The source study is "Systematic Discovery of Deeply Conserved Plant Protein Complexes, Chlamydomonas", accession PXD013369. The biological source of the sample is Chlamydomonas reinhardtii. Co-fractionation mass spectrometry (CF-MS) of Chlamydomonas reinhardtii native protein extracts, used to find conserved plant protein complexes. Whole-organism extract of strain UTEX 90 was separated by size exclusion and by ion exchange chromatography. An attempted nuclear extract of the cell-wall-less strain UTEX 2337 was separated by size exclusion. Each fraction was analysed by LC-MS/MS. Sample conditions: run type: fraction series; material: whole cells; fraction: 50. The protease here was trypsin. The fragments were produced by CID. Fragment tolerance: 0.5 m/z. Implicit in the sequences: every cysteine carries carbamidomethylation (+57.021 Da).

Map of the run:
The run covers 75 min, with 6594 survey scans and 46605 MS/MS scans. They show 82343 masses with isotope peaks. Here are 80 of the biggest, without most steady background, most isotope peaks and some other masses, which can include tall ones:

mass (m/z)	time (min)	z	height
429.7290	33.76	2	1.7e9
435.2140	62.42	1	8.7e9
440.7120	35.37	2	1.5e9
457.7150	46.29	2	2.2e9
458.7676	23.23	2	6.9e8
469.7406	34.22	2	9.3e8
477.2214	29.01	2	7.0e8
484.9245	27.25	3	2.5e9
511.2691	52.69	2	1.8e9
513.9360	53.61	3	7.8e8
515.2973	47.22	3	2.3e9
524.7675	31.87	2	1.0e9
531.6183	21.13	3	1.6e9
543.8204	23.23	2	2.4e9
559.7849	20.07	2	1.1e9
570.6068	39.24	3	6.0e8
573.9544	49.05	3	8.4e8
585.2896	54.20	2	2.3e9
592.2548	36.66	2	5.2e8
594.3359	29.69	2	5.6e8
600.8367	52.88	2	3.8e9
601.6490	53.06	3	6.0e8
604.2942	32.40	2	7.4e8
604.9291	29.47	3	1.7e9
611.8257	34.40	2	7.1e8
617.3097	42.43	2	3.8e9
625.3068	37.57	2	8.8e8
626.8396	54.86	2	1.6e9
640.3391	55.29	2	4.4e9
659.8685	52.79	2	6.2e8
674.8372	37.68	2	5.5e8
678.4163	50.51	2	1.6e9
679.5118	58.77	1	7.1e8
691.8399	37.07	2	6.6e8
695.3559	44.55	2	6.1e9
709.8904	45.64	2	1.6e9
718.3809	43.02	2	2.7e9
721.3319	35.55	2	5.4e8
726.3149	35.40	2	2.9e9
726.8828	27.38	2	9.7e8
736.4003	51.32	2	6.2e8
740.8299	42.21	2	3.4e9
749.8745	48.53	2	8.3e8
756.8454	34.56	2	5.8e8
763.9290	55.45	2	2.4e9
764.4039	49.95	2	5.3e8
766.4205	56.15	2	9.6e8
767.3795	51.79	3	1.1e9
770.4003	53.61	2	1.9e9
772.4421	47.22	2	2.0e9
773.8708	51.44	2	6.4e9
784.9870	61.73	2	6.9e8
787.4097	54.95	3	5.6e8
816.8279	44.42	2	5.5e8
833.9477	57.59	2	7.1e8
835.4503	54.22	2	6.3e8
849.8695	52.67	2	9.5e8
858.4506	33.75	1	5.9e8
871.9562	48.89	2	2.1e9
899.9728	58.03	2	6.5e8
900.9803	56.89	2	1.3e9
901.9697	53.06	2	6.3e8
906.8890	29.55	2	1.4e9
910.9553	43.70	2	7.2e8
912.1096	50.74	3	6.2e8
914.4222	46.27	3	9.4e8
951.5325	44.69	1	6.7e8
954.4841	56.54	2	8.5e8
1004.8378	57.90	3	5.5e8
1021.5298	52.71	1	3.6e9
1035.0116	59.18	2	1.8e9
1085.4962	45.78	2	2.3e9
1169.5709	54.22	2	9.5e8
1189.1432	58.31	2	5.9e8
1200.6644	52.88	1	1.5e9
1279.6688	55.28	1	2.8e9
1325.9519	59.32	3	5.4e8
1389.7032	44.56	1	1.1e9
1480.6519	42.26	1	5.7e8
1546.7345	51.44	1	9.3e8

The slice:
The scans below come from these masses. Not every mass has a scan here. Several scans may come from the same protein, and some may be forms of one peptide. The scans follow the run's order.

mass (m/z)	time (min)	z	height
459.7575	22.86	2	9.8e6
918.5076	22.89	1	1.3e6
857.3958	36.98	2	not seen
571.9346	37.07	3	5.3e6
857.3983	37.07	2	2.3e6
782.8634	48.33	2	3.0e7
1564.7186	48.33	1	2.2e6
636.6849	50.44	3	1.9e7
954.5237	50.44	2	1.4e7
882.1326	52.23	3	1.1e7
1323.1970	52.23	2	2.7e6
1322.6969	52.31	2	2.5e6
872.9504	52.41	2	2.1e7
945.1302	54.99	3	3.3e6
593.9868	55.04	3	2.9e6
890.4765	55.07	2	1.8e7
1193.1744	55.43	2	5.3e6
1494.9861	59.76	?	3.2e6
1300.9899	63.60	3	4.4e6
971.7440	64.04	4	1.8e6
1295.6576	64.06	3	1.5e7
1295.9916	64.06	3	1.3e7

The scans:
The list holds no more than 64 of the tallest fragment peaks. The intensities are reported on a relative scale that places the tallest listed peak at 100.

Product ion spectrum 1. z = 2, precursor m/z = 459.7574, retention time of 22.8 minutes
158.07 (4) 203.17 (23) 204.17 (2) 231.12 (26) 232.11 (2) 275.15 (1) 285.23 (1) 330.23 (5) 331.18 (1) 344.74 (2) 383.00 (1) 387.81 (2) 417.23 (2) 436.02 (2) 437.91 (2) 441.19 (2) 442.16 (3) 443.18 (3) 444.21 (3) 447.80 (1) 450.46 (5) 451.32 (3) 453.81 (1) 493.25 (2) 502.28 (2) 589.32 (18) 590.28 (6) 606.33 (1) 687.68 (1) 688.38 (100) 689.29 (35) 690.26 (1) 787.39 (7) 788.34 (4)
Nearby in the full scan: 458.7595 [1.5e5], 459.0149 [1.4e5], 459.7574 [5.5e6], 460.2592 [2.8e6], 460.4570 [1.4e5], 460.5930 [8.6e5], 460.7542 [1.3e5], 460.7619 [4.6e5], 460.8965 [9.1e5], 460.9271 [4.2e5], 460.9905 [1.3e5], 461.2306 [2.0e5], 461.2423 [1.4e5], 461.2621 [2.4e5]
Best candidate: MVVSNLGAK
Confidence: 0.99
Source protein: Elongation factor G, chloroplastic (CHLRE_02g076250v5, A0A2K3E076)
Marked peaks:
mz,ion
275.15,y3
502.28,y5
589.32,y6
688.38,y7
344.74,y7^2
787.39,y8
231.12,b2
330.23,b3
417.23,b4
203.17,a2
590.28,y6+i
689.29,y7+i
788.34,y8+i

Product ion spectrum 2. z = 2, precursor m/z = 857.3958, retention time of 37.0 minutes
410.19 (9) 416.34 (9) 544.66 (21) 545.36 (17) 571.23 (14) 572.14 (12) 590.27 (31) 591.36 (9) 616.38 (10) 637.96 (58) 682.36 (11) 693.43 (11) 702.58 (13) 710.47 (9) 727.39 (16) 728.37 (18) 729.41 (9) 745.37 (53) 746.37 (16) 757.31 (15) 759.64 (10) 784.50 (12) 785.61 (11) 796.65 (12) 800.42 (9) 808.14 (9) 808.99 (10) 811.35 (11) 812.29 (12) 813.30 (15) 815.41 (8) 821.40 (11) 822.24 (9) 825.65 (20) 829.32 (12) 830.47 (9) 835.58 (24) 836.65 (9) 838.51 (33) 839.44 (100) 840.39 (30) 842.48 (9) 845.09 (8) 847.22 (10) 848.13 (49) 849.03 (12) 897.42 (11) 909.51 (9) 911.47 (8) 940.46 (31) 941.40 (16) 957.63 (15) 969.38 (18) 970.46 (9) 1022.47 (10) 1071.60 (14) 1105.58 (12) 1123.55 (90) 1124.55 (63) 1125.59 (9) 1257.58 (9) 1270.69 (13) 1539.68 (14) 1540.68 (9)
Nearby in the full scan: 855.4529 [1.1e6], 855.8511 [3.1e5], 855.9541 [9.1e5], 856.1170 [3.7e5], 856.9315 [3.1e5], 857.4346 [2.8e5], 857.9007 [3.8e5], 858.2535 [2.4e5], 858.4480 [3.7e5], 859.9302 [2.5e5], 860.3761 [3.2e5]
Best candidate: YFEGEMPDEATIRR
Confidence: 0.99
Source protein: Elongation factor G, chloroplastic (CHLRE_02g076250v5, A0A2K3E076)
Marked peaks:
mz,ion
545.36,y4
616.38,y5
745.37,y6
957.63,y8
637.96,y11^2
702.58,y12^2
757.31,b6
969.38,b8
1539.68,b13
727.39,y6-H2O
728.37,y6-NH3
842.48,y7-H2O
940.46,y8-NH3
1257.58,y11-NH3
848.13,precursor-H2O^2
729.41,y6-NH3+i
746.37,y6+i
941.40,y8-NH3+i
970.46,b8+i
1540.68,b13+i

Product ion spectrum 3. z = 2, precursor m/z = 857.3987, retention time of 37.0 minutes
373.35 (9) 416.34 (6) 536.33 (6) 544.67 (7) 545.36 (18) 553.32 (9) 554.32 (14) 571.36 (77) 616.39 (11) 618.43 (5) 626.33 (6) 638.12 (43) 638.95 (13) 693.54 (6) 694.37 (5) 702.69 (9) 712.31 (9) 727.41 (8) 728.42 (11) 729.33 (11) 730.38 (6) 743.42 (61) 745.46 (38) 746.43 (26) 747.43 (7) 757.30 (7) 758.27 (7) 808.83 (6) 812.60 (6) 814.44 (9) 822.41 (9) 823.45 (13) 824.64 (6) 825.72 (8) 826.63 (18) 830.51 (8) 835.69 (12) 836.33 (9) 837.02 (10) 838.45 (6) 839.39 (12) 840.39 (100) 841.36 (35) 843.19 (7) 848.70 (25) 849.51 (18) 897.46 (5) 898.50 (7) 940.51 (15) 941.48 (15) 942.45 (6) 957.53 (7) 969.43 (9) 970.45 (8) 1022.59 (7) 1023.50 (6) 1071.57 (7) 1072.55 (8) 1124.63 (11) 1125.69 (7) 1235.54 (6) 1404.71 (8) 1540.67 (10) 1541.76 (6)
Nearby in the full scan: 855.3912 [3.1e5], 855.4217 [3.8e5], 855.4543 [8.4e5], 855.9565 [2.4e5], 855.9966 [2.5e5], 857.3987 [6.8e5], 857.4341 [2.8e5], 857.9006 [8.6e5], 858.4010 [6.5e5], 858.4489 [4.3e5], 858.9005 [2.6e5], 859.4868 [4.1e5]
Same precursor as scan 2 and at about the same time. Recurring here: that scan's b6, b8, y4, y5, y6, y8, y11^2 and y12^2.
Best candidate: YFEGEMPDEATIRR
Confidence: 0.99
Source protein: Elongation factor G, chloroplastic (CHLRE_02g076250v5, A0A2K3E076)
Marked peaks:
mz,ion
545.36,y4
616.39,y5
745.46,y6
957.53,y8
638.12,y11^2
702.69,y12^2
626.33,b5
757.30,b6
969.43,b8
727.41,y6-H2O
728.42,y6-NH3
940.51,y8-NH3
1071.57,y9-NH3
836.33,b7-H2O
848.70,precursor-H2O^2

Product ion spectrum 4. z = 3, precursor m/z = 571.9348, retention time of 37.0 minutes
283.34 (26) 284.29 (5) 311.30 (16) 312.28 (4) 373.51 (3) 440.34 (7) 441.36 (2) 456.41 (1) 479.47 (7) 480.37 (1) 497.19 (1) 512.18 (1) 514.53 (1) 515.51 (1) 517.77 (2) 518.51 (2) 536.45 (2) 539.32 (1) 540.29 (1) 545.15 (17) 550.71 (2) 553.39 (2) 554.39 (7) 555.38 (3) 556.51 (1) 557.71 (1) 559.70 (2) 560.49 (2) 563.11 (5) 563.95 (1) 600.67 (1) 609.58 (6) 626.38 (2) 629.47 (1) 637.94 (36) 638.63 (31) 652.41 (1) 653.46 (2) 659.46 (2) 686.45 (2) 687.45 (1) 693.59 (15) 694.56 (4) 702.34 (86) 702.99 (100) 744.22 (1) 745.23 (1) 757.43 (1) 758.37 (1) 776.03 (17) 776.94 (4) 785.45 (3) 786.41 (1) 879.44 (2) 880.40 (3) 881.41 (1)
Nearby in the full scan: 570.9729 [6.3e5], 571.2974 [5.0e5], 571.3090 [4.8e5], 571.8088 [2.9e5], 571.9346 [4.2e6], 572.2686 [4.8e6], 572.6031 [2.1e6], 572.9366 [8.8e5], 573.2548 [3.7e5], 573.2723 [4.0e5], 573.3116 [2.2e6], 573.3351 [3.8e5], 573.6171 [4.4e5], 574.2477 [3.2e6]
Best candidate: YFEGEMPDEATIRR
Confidence: 0.99
Source protein: Elongation factor G, chloroplastic (CHLRE_02g076250v5, A0A2K3E076)
Marked peaks:
mz,ion
373.51,y6^2
545.15,y9^2
609.58,y10^2
637.94,y11^2
702.34,y12^2
776.03,y13^2
311.30,b2
440.34,b3
693.59,y12-H2O^2
283.34,a2
441.36,b3+i

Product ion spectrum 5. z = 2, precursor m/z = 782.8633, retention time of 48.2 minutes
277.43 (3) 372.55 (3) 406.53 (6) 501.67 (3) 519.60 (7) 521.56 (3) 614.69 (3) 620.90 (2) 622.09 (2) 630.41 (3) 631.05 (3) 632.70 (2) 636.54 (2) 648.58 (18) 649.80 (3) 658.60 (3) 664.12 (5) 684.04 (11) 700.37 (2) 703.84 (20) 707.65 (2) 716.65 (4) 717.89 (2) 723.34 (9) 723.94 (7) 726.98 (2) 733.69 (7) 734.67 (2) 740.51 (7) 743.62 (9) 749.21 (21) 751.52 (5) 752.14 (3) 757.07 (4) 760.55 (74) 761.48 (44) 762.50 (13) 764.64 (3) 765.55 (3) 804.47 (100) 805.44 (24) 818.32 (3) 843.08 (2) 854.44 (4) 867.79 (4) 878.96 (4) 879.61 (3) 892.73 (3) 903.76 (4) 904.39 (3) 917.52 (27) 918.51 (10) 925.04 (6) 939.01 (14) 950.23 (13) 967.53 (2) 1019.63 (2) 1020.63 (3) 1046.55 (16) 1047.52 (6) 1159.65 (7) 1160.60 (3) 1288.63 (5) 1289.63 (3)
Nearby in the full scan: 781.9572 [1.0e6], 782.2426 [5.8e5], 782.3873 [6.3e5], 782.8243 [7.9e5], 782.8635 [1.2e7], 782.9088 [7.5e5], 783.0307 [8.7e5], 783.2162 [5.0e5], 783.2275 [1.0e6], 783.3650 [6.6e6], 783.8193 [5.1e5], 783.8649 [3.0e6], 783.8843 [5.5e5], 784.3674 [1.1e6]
Best candidate: FEELEIPADMQDK
Confidence: 0.99
Source protein: Elongation factor G, chloroplastic (CHLRE_02g076250v5, A0A2K3E076)
Marked peaks:
mz,ion
804.47,y7
917.52,y8
1046.55,y9
1159.65,y10
1288.63,y11
648.58,b5
630.41,b5-H2O
805.44,y7+i
918.51,y8+i
1047.52,y9+i
1160.60,y10+i
1289.63,y11+i

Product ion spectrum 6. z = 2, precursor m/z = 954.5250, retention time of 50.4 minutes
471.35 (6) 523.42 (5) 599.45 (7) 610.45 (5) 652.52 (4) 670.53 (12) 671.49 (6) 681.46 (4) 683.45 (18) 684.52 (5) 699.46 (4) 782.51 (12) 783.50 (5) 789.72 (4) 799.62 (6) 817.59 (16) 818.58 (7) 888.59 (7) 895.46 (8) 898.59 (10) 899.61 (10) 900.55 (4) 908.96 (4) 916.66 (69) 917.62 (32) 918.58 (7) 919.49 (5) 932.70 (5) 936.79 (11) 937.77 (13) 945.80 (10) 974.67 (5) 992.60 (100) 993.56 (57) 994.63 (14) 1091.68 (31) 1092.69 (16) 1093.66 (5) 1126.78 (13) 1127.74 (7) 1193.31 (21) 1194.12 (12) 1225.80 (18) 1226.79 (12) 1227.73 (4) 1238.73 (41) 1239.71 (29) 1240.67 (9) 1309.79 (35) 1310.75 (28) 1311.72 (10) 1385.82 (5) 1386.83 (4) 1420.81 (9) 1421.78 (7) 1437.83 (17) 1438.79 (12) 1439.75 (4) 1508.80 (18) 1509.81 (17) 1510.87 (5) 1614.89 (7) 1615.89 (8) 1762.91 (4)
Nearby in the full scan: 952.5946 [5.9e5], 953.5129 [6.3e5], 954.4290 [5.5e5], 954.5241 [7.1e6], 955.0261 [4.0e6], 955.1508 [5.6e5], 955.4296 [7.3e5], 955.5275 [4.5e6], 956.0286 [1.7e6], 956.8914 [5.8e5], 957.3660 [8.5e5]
Best candidate: KGTIAQAFVPIVCGTAFK
Confidence: 0.99
Source protein: Elongation factor G, chloroplastic (CHLRE_02g076250v5, A0A2K3E076)
Marked peaks:
mz,ion
523.42,y5
683.45,y6
782.51,y7
895.46,y8
992.60,y9
1091.68,y10
1238.73,y11
1309.79,y12
1437.83,y13
1508.80,y14
471.35,b5
599.45,b6
670.53,b7
817.59,b8
916.66,b9
1126.78,b11
1225.80,b12
1385.82,b13
1614.89,b16
974.67,y9-H2O
1420.81,y13-NH3
1762.91,y17-NH3
652.52,b7-H2O
799.62,b8-H2O
898.59,b9-H2O
888.59,a9
945.80,precursor-H2O^2
671.49,b7+i
684.52,y6+i
783.50,y7+i
818.58,b8+i
917.62,b9+i
993.56,y9+i
1092.69,y10+i
1127.74,b11+i
1226.79,b12+i
1239.71,y11+i
1310.75,y12+i
1386.83,b13+i
1421.78,y13-NH3+i
1438.79,y13+i
1509.81,y14+i
1615.89,b16+i

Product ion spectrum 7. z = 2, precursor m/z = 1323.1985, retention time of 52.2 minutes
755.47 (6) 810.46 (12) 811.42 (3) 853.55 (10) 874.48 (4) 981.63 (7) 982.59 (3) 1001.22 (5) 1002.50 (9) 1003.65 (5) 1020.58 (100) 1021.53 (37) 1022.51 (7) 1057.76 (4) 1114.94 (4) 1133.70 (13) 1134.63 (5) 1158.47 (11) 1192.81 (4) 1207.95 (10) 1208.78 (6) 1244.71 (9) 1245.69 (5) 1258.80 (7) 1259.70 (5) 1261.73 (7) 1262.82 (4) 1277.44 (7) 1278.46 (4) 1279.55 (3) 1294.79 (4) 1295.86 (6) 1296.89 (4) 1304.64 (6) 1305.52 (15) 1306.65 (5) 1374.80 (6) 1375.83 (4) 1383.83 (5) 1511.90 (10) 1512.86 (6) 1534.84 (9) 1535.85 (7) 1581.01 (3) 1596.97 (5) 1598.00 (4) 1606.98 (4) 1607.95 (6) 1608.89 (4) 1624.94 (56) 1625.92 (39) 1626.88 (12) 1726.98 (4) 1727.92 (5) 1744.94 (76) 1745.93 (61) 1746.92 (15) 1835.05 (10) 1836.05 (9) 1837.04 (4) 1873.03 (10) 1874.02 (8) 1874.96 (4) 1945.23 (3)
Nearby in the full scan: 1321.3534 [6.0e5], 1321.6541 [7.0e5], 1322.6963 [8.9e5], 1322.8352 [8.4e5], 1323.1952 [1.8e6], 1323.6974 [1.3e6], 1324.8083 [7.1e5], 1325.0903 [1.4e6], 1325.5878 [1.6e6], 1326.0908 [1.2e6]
Best candidate: MVVSNLGAKPLCIQIPIGSEDQFK isolated at M+1
Confidence: 0.99
Source protein: Elongation factor G, chloroplastic (CHLRE_02g076250v5, A0A2K3E076)
Marked peaks:
mz,ion
810.46,y7
1020.58,y9
1133.70,y10
1261.73,y11
1374.80,y12
1534.84,y13
1744.94,y15
1873.03,y16
1001.22,y18^2
1057.76,y19^2
1158.47,y21^2
1207.95,y22^2
1383.83,b13
1511.90,b14
1624.94,b15
1835.05,b17
1002.50,y9-H2O
1244.71,y11-NH3
1726.98,y15-H2O
755.47,b8-NH3
1606.98,b15-H2O
1607.95,b15-NH3
1596.97,a15
811.42,y7+i
1021.53,y9+i
1134.63,y10+i
1245.69,y11-NH3+i
1262.82,y11+i
1375.83,y12+i
1512.86,b14+i
1535.85,y13+i
1608.89,b15-NH3+i
1625.92,b15+i
1745.93,y15+i
1836.05,b17+i

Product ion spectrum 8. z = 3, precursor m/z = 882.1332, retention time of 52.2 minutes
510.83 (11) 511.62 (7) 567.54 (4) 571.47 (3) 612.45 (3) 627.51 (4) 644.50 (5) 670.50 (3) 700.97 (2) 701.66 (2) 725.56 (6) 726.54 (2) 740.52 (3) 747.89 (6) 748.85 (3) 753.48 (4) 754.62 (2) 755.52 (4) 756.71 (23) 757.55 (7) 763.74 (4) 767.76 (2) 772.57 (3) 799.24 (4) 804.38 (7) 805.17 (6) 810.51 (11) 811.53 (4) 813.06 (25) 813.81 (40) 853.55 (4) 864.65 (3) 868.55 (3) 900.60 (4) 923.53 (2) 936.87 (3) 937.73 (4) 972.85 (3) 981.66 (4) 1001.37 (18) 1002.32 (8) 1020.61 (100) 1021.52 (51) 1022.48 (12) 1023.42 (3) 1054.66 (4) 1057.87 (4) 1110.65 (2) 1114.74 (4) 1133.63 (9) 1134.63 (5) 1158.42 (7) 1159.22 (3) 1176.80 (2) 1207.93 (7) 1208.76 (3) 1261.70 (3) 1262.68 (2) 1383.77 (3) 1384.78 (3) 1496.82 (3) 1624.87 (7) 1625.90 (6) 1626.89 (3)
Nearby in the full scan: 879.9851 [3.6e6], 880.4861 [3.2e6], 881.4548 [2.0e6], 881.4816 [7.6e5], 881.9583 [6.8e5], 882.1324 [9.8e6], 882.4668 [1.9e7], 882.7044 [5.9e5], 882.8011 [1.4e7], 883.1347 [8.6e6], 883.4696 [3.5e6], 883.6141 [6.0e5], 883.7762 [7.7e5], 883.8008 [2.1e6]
Best candidate: MVVSNLGAKPLCIQIPIGSEDQFK
Confidence: 0.99
Source protein: Elongation factor G, chloroplastic (CHLRE_02g076250v5, A0A2K3E076)
Marked peaks:
mz,ion
753.48,y6
810.51,y7
923.53,y8
1020.61,y9
510.83,y9^2
1133.63,y10
1261.70,y11
972.85,y17^2
1001.37,y18^2
1057.87,y19^2
1114.74,y20^2
1158.42,y21^2
1207.93,y22^2
644.50,b6
701.66,b7
772.57,b8
900.60,b9
1110.65,b11
1383.77,b13
756.71,b14^2
1624.87,b15
813.06,b15^2
1054.66,b20^2
755.52,b8-NH3
754.62,y6+i
811.53,y7+i
1021.52,y9+i
1134.63,y10+i
1262.68,y11+i
1384.78,b13+i
1625.90,b15+i

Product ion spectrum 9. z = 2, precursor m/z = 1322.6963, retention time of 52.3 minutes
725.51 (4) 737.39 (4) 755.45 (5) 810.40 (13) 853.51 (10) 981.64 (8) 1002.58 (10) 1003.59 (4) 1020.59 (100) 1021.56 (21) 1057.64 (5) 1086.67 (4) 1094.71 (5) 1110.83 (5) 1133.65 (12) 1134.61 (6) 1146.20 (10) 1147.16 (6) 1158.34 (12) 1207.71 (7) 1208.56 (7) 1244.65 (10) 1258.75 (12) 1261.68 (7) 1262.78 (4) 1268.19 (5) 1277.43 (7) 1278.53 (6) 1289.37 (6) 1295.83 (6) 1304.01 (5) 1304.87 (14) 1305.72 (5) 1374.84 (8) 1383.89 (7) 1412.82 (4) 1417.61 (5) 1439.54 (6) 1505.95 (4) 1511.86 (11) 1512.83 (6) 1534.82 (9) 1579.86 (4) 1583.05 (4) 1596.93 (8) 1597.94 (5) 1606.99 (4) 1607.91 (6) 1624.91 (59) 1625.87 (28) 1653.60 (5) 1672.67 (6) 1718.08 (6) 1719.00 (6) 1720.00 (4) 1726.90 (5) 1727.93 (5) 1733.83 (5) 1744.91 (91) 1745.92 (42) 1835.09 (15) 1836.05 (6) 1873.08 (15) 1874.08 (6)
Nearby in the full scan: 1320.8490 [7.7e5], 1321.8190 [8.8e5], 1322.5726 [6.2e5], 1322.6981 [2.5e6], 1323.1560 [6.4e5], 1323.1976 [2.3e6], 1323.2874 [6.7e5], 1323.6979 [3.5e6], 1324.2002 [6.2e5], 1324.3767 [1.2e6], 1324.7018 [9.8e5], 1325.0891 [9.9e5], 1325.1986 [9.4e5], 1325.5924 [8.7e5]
The same neutral mass as scan 8, in a different charge state and at about the same time. The peaks in common include scan 8's b15, y7, y9, y10, y11, y19^2, y21^2 and y22^2.
Best candidate: MVVSNLGAKPLCIQIPIGSEDQFK
Confidence: 0.90
Source protein: Elongation factor G, chloroplastic (CHLRE_02g076250v5, A0A2K3E076)
Marked peaks:
mz,ion
810.40,y7
1020.59,y9
1133.65,y10
1261.68,y11
1374.84,y12
1534.82,y13
1744.91,y15
1873.08,y16
1057.64,y19^2
1158.34,y21^2
1207.71,y22^2
1110.83,b11
1383.89,b13
1511.86,b14
1624.91,b15
1835.09,b17
1002.58,y9-H2O
1244.65,y11-NH3
1726.90,y15-H2O
755.45,b8-NH3
1606.99,b15-H2O
1607.91,b15-NH3
1596.93,a15
1021.56,y9+i
1134.61,y10+i
1262.78,y11+i
1512.83,b14+i
1625.87,b15+i
1745.92,y15+i
1836.05,b17+i

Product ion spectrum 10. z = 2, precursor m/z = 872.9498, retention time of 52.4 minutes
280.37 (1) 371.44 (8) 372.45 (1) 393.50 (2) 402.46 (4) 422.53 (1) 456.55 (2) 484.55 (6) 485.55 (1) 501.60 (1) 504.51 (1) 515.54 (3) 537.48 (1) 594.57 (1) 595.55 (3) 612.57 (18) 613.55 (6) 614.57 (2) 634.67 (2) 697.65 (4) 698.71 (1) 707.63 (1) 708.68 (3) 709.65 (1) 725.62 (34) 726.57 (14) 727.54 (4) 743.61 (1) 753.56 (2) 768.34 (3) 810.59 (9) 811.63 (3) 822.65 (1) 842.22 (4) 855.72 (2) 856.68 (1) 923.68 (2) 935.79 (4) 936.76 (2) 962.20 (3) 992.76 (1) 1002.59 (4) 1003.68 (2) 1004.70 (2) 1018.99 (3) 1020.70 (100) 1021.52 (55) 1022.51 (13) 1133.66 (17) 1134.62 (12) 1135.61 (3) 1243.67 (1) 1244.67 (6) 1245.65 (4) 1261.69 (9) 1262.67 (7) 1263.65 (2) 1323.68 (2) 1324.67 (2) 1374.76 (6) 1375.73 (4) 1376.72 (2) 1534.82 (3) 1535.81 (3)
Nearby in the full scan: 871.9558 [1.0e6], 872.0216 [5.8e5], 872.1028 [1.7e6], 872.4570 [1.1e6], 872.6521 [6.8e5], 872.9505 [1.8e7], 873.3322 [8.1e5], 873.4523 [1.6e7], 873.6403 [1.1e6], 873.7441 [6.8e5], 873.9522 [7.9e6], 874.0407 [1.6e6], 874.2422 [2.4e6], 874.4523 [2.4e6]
Compared with scan 8, the neutral mass is about 899.49 Da lighter. Shared peaks include that scan's y6, y7, y9, y10 and y11. Moved by the same mass: scan 8's b13 to 484.55 (b4 here), b15 to 725.62 (b6 here).
Best candidate: PLCIQIPIGSEDQFK
Confidence: 0.99
Source protein: Elongation factor G, chloroplastic (CHLRE_02g076250v5, A0A2K3E076)
Marked peaks:
mz,ion
537.48,y4
753.56,y6
810.59,y7
1020.70,y9
1133.66,y10
1261.69,y11
1374.76,y12
1534.82,y13
768.34,y13^2
371.44,b3
484.55,b4
612.57,b5
725.62,b6
935.79,b8
1002.59,y9-H2O
1244.67,y11-NH3
595.55,b5-NH3
708.68,b6-NH3
697.65,a6
372.45,b3+i
485.55,b4+i
613.55,b5+i
709.65,b6-NH3+i
726.57,b6+i
811.63,y7+i
936.76,b8+i
1021.52,y9+i
1134.62,y10+i
1245.65,y11-NH3+i
1262.67,y11+i
1375.73,y12+i
1535.81,y13+i

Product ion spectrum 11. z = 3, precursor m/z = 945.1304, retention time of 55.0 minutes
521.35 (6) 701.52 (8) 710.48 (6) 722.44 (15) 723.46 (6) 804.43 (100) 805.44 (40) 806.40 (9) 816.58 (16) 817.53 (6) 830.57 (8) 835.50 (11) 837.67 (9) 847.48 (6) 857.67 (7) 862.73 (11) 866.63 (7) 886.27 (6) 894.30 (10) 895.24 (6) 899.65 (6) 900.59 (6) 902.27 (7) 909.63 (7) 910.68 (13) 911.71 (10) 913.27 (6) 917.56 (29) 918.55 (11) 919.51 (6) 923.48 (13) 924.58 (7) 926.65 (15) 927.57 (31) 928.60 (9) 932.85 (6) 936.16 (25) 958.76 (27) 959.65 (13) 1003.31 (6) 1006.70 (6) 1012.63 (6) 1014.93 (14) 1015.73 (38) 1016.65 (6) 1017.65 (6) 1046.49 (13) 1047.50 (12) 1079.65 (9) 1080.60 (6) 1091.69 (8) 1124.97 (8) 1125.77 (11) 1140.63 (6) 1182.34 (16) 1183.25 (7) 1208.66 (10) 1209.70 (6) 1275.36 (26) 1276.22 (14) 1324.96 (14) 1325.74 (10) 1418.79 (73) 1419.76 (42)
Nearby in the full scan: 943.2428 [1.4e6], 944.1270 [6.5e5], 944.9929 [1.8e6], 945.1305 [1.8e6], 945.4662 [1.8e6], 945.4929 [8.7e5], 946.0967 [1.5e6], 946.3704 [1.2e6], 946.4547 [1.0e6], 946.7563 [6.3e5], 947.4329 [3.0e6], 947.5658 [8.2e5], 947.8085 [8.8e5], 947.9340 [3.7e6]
Best candidate: AIVWNGEELGAKFEELEIPADMQDK isolated at M+1
Confidence: 0.95
Source protein: Elongation factor G, chloroplastic (CHLRE_02g076250v5, A0A2K3E076)
Marked peaks:
mz,ion
521.35,y4
804.43,y7
917.56,y8
1046.49,y9
1124.97,y20^2
1182.34,y21^2
1275.36,y22^2
1324.96,y23^2
1012.63,b9
1140.63,b11
837.67,b15^2
894.30,b16^2
1014.93,b18^2
958.76,b17^2 or y17-H2O^2
805.44,y7+i
918.55,y8+i

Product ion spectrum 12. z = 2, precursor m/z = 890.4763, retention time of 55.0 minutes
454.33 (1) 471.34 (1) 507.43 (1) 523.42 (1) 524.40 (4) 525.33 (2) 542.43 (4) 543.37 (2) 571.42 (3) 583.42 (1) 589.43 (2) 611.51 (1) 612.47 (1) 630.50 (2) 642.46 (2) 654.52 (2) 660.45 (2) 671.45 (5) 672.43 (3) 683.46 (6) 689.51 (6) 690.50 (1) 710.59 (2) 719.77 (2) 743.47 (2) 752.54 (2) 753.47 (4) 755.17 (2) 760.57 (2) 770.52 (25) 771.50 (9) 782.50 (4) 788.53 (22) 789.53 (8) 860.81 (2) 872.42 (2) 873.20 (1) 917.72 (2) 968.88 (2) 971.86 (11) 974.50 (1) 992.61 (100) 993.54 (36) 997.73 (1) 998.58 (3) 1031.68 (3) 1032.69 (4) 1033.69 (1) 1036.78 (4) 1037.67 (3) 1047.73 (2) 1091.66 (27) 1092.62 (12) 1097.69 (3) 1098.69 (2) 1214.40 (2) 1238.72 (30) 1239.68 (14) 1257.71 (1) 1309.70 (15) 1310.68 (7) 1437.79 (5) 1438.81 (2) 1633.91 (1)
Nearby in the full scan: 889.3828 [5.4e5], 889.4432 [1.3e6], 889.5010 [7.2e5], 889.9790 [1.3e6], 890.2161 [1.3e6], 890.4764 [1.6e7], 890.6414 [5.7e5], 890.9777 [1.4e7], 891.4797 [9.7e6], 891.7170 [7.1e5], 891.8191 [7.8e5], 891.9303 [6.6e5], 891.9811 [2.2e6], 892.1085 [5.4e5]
Compared with scan 6, this peptide measures about 128.10 Da lighter. The peaks in common include scan 6's y5, y6, y7, y9, y10, y11, y12 and y13. Shifted by that mass: scan 6's b7 to 542.43 (b6 here), b8 to 689.51 (b7 here), b9 to 788.53 (b8 here), b11 to 998.58 (b10 here), b12 to 1097.69 (b11 here).
Best candidate: GTIAQAFVPIVCGTAFK
Confidence: 0.99
Source protein: Elongation factor G, chloroplastic (CHLRE_02g076250v5, A0A2K3E076)
Marked peaks:
mz,ion
523.42,y5
683.46,y6
782.50,y7
992.61,y9
1091.66,y10
1238.72,y11
1309.70,y12
1437.79,y13
542.43,b6
689.51,b7
788.53,b8
998.58,b10
1097.69,b11
1257.71,b12
1633.91,b16
524.40,b6-H2O
671.45,b7-H2O
770.52,b8-H2O
543.37,b6+i
690.50,b7+i
789.53,b8+i
993.54,y9+i
1092.62,y10+i
1098.69,b11+i
1239.68,y11+i
1310.68,y12+i
1438.81,y13+i

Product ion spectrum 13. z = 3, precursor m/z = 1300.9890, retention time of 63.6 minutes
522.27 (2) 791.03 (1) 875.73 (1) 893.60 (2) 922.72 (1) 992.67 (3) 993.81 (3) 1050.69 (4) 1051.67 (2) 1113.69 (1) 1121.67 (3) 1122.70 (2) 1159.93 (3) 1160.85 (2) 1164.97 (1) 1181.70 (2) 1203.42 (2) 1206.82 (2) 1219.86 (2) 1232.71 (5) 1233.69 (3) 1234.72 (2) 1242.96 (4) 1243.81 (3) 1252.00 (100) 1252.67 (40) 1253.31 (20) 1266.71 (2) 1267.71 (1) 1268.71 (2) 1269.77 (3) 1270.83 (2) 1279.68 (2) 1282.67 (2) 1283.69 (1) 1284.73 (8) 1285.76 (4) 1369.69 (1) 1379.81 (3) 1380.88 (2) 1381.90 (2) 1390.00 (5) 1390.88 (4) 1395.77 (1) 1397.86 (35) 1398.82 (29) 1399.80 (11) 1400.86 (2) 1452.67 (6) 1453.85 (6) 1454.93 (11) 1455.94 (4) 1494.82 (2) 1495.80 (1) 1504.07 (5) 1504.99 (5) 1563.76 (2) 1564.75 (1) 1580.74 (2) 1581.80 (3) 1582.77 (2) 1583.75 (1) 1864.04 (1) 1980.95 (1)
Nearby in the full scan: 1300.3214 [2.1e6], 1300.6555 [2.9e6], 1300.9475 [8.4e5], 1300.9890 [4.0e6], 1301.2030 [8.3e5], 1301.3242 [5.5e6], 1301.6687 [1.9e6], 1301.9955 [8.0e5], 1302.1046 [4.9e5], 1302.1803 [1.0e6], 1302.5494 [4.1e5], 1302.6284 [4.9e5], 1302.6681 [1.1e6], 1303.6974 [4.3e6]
Best candidate: GVQPLLDAVVEYLPSPLDIEAVQGVDMNDAEVSM[Oxidation]IR isolated at M+2
Confidence: 0.80
Also possible: GVQPLLDAVVEYLPSPLDIEAVQGVDM[Oxidation]NDAEVSMIR isolated at M+2, 0.10
The fragments leave the site open.
Source protein: Elongation factor G, chloroplastic (CHLRE_02g076250v5, A0A2K3E076)
Marked peaks, taking the likeliest candidate:
mz,ion
1050.69,y9
1181.70,y10
1452.67,y13
1252.00,y23^2
1390.00,y25^2
1504.07,y27^2
992.67,b10
1121.67,b11
1284.73,b12
1397.86,b13
1581.80,b15
1252.67,b24^2
1279.68,y11-NH3
1379.81,b13-H2O
1051.67,y9+i
1122.70,b11+i
1285.76,b12+i
1380.88,b13-H2O+i
1398.82,b13+i
1453.85,y13+i
1582.77,b15+i

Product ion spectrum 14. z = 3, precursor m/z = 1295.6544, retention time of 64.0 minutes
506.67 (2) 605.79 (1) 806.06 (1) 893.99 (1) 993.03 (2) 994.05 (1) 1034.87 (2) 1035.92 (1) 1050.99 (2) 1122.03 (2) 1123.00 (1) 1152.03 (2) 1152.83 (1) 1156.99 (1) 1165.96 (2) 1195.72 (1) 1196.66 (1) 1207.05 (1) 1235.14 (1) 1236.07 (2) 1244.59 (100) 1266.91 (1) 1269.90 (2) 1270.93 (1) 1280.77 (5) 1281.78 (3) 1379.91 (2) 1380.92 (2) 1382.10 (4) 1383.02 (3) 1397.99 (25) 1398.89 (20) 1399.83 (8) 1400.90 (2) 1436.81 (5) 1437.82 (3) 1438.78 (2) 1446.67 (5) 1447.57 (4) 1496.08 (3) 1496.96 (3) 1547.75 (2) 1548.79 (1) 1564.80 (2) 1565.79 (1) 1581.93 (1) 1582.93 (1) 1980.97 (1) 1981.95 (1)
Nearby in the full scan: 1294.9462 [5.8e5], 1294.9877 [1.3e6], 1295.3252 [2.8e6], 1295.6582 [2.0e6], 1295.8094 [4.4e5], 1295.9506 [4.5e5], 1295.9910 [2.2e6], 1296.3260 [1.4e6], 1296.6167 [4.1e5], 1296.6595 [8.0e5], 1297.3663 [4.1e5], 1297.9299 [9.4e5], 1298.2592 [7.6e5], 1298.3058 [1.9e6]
Best candidate: GVQPLLDAVVEYLPSPLDIEAVQ[Deamidated]GVDMNDAEVSMIR isolated at M+1
Confidence: 0.55
Also possible: GVQPLLDAVVEYLPSPLDIEAVQGVDMN[Deamidated]DAEVSMIR isolated at M+1, 0.35
Source protein: Elongation factor G, chloroplastic (CHLRE_02g076250v5, A0A2K3E076)
Marked peaks, taking the likeliest candidate:
mz,ion
1280.77,y11
1379.91,y12
1436.81,y13
1244.59,y23^2
993.03,b10
1397.99,b13
1380.92,b13-NH3
994.05,b10+i
1281.78,y11+i
1398.89,b13+i
1437.82,y13+i

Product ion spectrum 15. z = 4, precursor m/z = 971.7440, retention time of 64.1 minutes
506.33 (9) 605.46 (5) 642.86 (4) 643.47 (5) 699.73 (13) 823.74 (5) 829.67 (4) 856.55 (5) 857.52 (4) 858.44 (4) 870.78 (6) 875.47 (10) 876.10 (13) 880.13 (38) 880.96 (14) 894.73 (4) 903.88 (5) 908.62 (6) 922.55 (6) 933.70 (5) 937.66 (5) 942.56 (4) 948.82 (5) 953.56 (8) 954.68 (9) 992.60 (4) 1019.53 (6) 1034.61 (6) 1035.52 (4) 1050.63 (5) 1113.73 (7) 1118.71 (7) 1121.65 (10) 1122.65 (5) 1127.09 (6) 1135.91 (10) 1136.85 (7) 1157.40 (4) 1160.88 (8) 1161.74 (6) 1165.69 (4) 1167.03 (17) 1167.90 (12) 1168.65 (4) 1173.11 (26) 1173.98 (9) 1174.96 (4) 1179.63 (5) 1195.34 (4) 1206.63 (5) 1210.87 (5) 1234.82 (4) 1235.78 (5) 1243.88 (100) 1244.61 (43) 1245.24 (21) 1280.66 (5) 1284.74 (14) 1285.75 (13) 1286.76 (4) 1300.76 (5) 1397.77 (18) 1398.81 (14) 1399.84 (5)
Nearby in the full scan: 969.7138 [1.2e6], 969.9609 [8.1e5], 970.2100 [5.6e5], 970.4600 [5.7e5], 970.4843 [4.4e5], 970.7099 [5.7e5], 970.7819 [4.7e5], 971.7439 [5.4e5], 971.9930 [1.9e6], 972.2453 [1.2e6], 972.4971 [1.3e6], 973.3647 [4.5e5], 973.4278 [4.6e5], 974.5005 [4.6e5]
Best candidate: GVQPLLDAVVEYLPSPLDIEAVQGVDMNDAEVSMIR isolated at M+1
Confidence: 0.90
Source protein: Elongation factor G, chloroplastic (CHLRE_02g076250v5, A0A2K3E076)
Marked peaks:
mz,ion
506.33,y4
605.46,y5
1034.61,y9
1165.69,y10
1280.66,y11
1195.34,y22^2
1243.88,y23^2
992.60,b10
1121.65,b11
1284.74,b12
1397.77,b13
875.47,b9-H2O
1035.52,y9+i
1122.65,b11+i
1285.75,b12+i
1398.81,b13+i

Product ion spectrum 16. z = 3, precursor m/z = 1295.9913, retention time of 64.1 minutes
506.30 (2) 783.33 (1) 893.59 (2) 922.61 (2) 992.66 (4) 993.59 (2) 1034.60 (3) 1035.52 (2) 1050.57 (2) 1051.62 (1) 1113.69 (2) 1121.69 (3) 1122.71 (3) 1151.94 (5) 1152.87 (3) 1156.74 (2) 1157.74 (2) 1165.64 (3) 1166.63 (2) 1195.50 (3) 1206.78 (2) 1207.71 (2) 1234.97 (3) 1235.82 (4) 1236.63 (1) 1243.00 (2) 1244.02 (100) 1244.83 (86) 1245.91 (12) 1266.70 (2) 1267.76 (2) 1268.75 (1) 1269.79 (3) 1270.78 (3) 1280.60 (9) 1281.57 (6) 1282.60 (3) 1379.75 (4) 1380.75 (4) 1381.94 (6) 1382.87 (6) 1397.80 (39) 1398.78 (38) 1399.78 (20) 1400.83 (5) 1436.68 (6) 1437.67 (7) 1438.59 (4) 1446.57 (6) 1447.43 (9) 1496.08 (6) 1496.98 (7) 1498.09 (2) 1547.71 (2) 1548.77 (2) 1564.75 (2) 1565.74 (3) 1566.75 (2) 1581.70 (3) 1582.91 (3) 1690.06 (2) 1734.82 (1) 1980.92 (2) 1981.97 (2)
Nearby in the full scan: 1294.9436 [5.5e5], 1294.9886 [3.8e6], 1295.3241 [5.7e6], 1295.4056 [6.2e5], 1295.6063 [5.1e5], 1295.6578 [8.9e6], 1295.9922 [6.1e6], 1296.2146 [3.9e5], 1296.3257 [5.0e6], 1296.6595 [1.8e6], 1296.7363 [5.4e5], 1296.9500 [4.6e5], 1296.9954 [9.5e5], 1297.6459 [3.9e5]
Best candidate: GVQPLLDAVVEYLPSPLDIEAVQGVDMN[Deamidated]DAEVSMIR isolated at M+2
Confidence: 0.75
Also possible: GVQPLLDAVVEYLPSPLDIEAVQ[Deamidated]GVDMNDAEVSMIR isolated at M+2, 0.10; GVQPLLDAVVEYLPSPLDIEAVQGVDMNDAEVSMIR isolated at M+3, 0.05
Either deamidation, or the instrument picked a heavier isotope.
Source protein: Elongation factor G, chloroplastic (CHLRE_02g076250v5, A0A2K3E076)
Marked peaks, taking the likeliest candidate:
mz,ion
506.30,y4
1437.67,y13
1565.74,y14
1195.50,y22^2
1244.02,y23^2
1446.57,y26^2
893.59,b9
992.66,b10
1121.69,b11
1397.80,b13
1547.71,y14-H2O
1548.77,y14-NH3
1379.75,b13-H2O
993.59,b10+i
1122.71,b11+i
1398.78,b13+i
1438.59,y13+i
1566.75,y14+i

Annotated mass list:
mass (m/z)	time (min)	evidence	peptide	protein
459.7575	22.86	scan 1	MVVSNLGAK	Elongation factor G, chloroplastic (A0A2K3E076)
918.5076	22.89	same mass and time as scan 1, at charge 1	MVVSNLGAK	Elongation factor G, chloroplastic (A0A2K3E076)
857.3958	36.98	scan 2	YFEGEMPDEATIRR	Elongation factor G, chloroplastic (A0A2K3E076)
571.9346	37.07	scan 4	YFEGEMPDEATIRR	Elongation factor G, chloroplastic (A0A2K3E076)
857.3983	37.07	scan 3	YFEGEMPDEATIRR	Elongation factor G, chloroplastic (A0A2K3E076)
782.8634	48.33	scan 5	FEELEIPADMQDK	Elongation factor G, chloroplastic (A0A2K3E076)
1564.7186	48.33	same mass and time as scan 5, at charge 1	FEELEIPADMQDK	Elongation factor G, chloroplastic (A0A2K3E076)
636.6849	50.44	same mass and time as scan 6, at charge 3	KGTIAQAFVPIVCGTAFK	Elongation factor G, chloroplastic (A0A2K3E076)
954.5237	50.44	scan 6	KGTIAQAFVPIVCGTAFK	Elongation factor G, chloroplastic (A0A2K3E076)
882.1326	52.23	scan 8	MVVSNLGAKPLCIQIPIGSEDQFK	Elongation factor G, chloroplastic (A0A2K3E076)
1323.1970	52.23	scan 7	MVVSNLGAKPLCIQIPIGSEDQFK isolated at M+1	Elongation factor G, chloroplastic (A0A2K3E076)
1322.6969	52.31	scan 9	MVVSNLGAKPLCIQIPIGSEDQFK	Elongation factor G, chloroplastic (A0A2K3E076)
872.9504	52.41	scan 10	PLCIQIPIGSEDQFK	Elongation factor G, chloroplastic (A0A2K3E076)
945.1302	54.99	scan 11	AIVWNGEELGAKFEELEIPADMQDK isolated at M+1	Elongation factor G, chloroplastic (A0A2K3E076)
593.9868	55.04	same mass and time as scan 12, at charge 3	GTIAQAFVPIVCGTAFK	Elongation factor G, chloroplastic (A0A2K3E076)
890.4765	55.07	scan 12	GTIAQAFVPIVCGTAFK	Elongation factor G, chloroplastic (A0A2K3E076)
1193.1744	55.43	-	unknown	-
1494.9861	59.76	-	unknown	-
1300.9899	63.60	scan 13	GVQPLLDAVVEYLPSPLDIEAVQGVDMNDAEVSM[Oxidation]IR isolated at M+2 (site uncertain)	Elongation factor G, chloroplastic (A0A2K3E076)
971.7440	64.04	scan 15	GVQPLLDAVVEYLPSPLDIEAVQGVDMNDAEVSMIR isolated at M+1	Elongation factor G, chloroplastic (A0A2K3E076)
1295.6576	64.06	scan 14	GVQPLLDAVVEYLPSPLDIEAVQ[Deamidated]GVDMNDAEVSMIR isolated at M+1 (uncertain)	Elongation factor G, chloroplastic (A0A2K3E076)
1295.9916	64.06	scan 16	GVQPLLDAVVEYLPSPLDIEAVQGVDMN[Deamidated]DAEVSMIR isolated at M+2 (uncertain)	Elongation factor G, chloroplastic (A0A2K3E076)

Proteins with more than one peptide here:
- Scans 1, 2, 3, 4, 5, 6, 7, 8, 9, 10, 11, 12, 13, 14, 15 and 16: 9 peptides of Elongation factor G, chloroplastic (CHLRE_02g076250v5, A0A2K3E076). These scans cover residues 228-251, 261-285, 308-321, 325-342 and 345-380 of its 776 residues.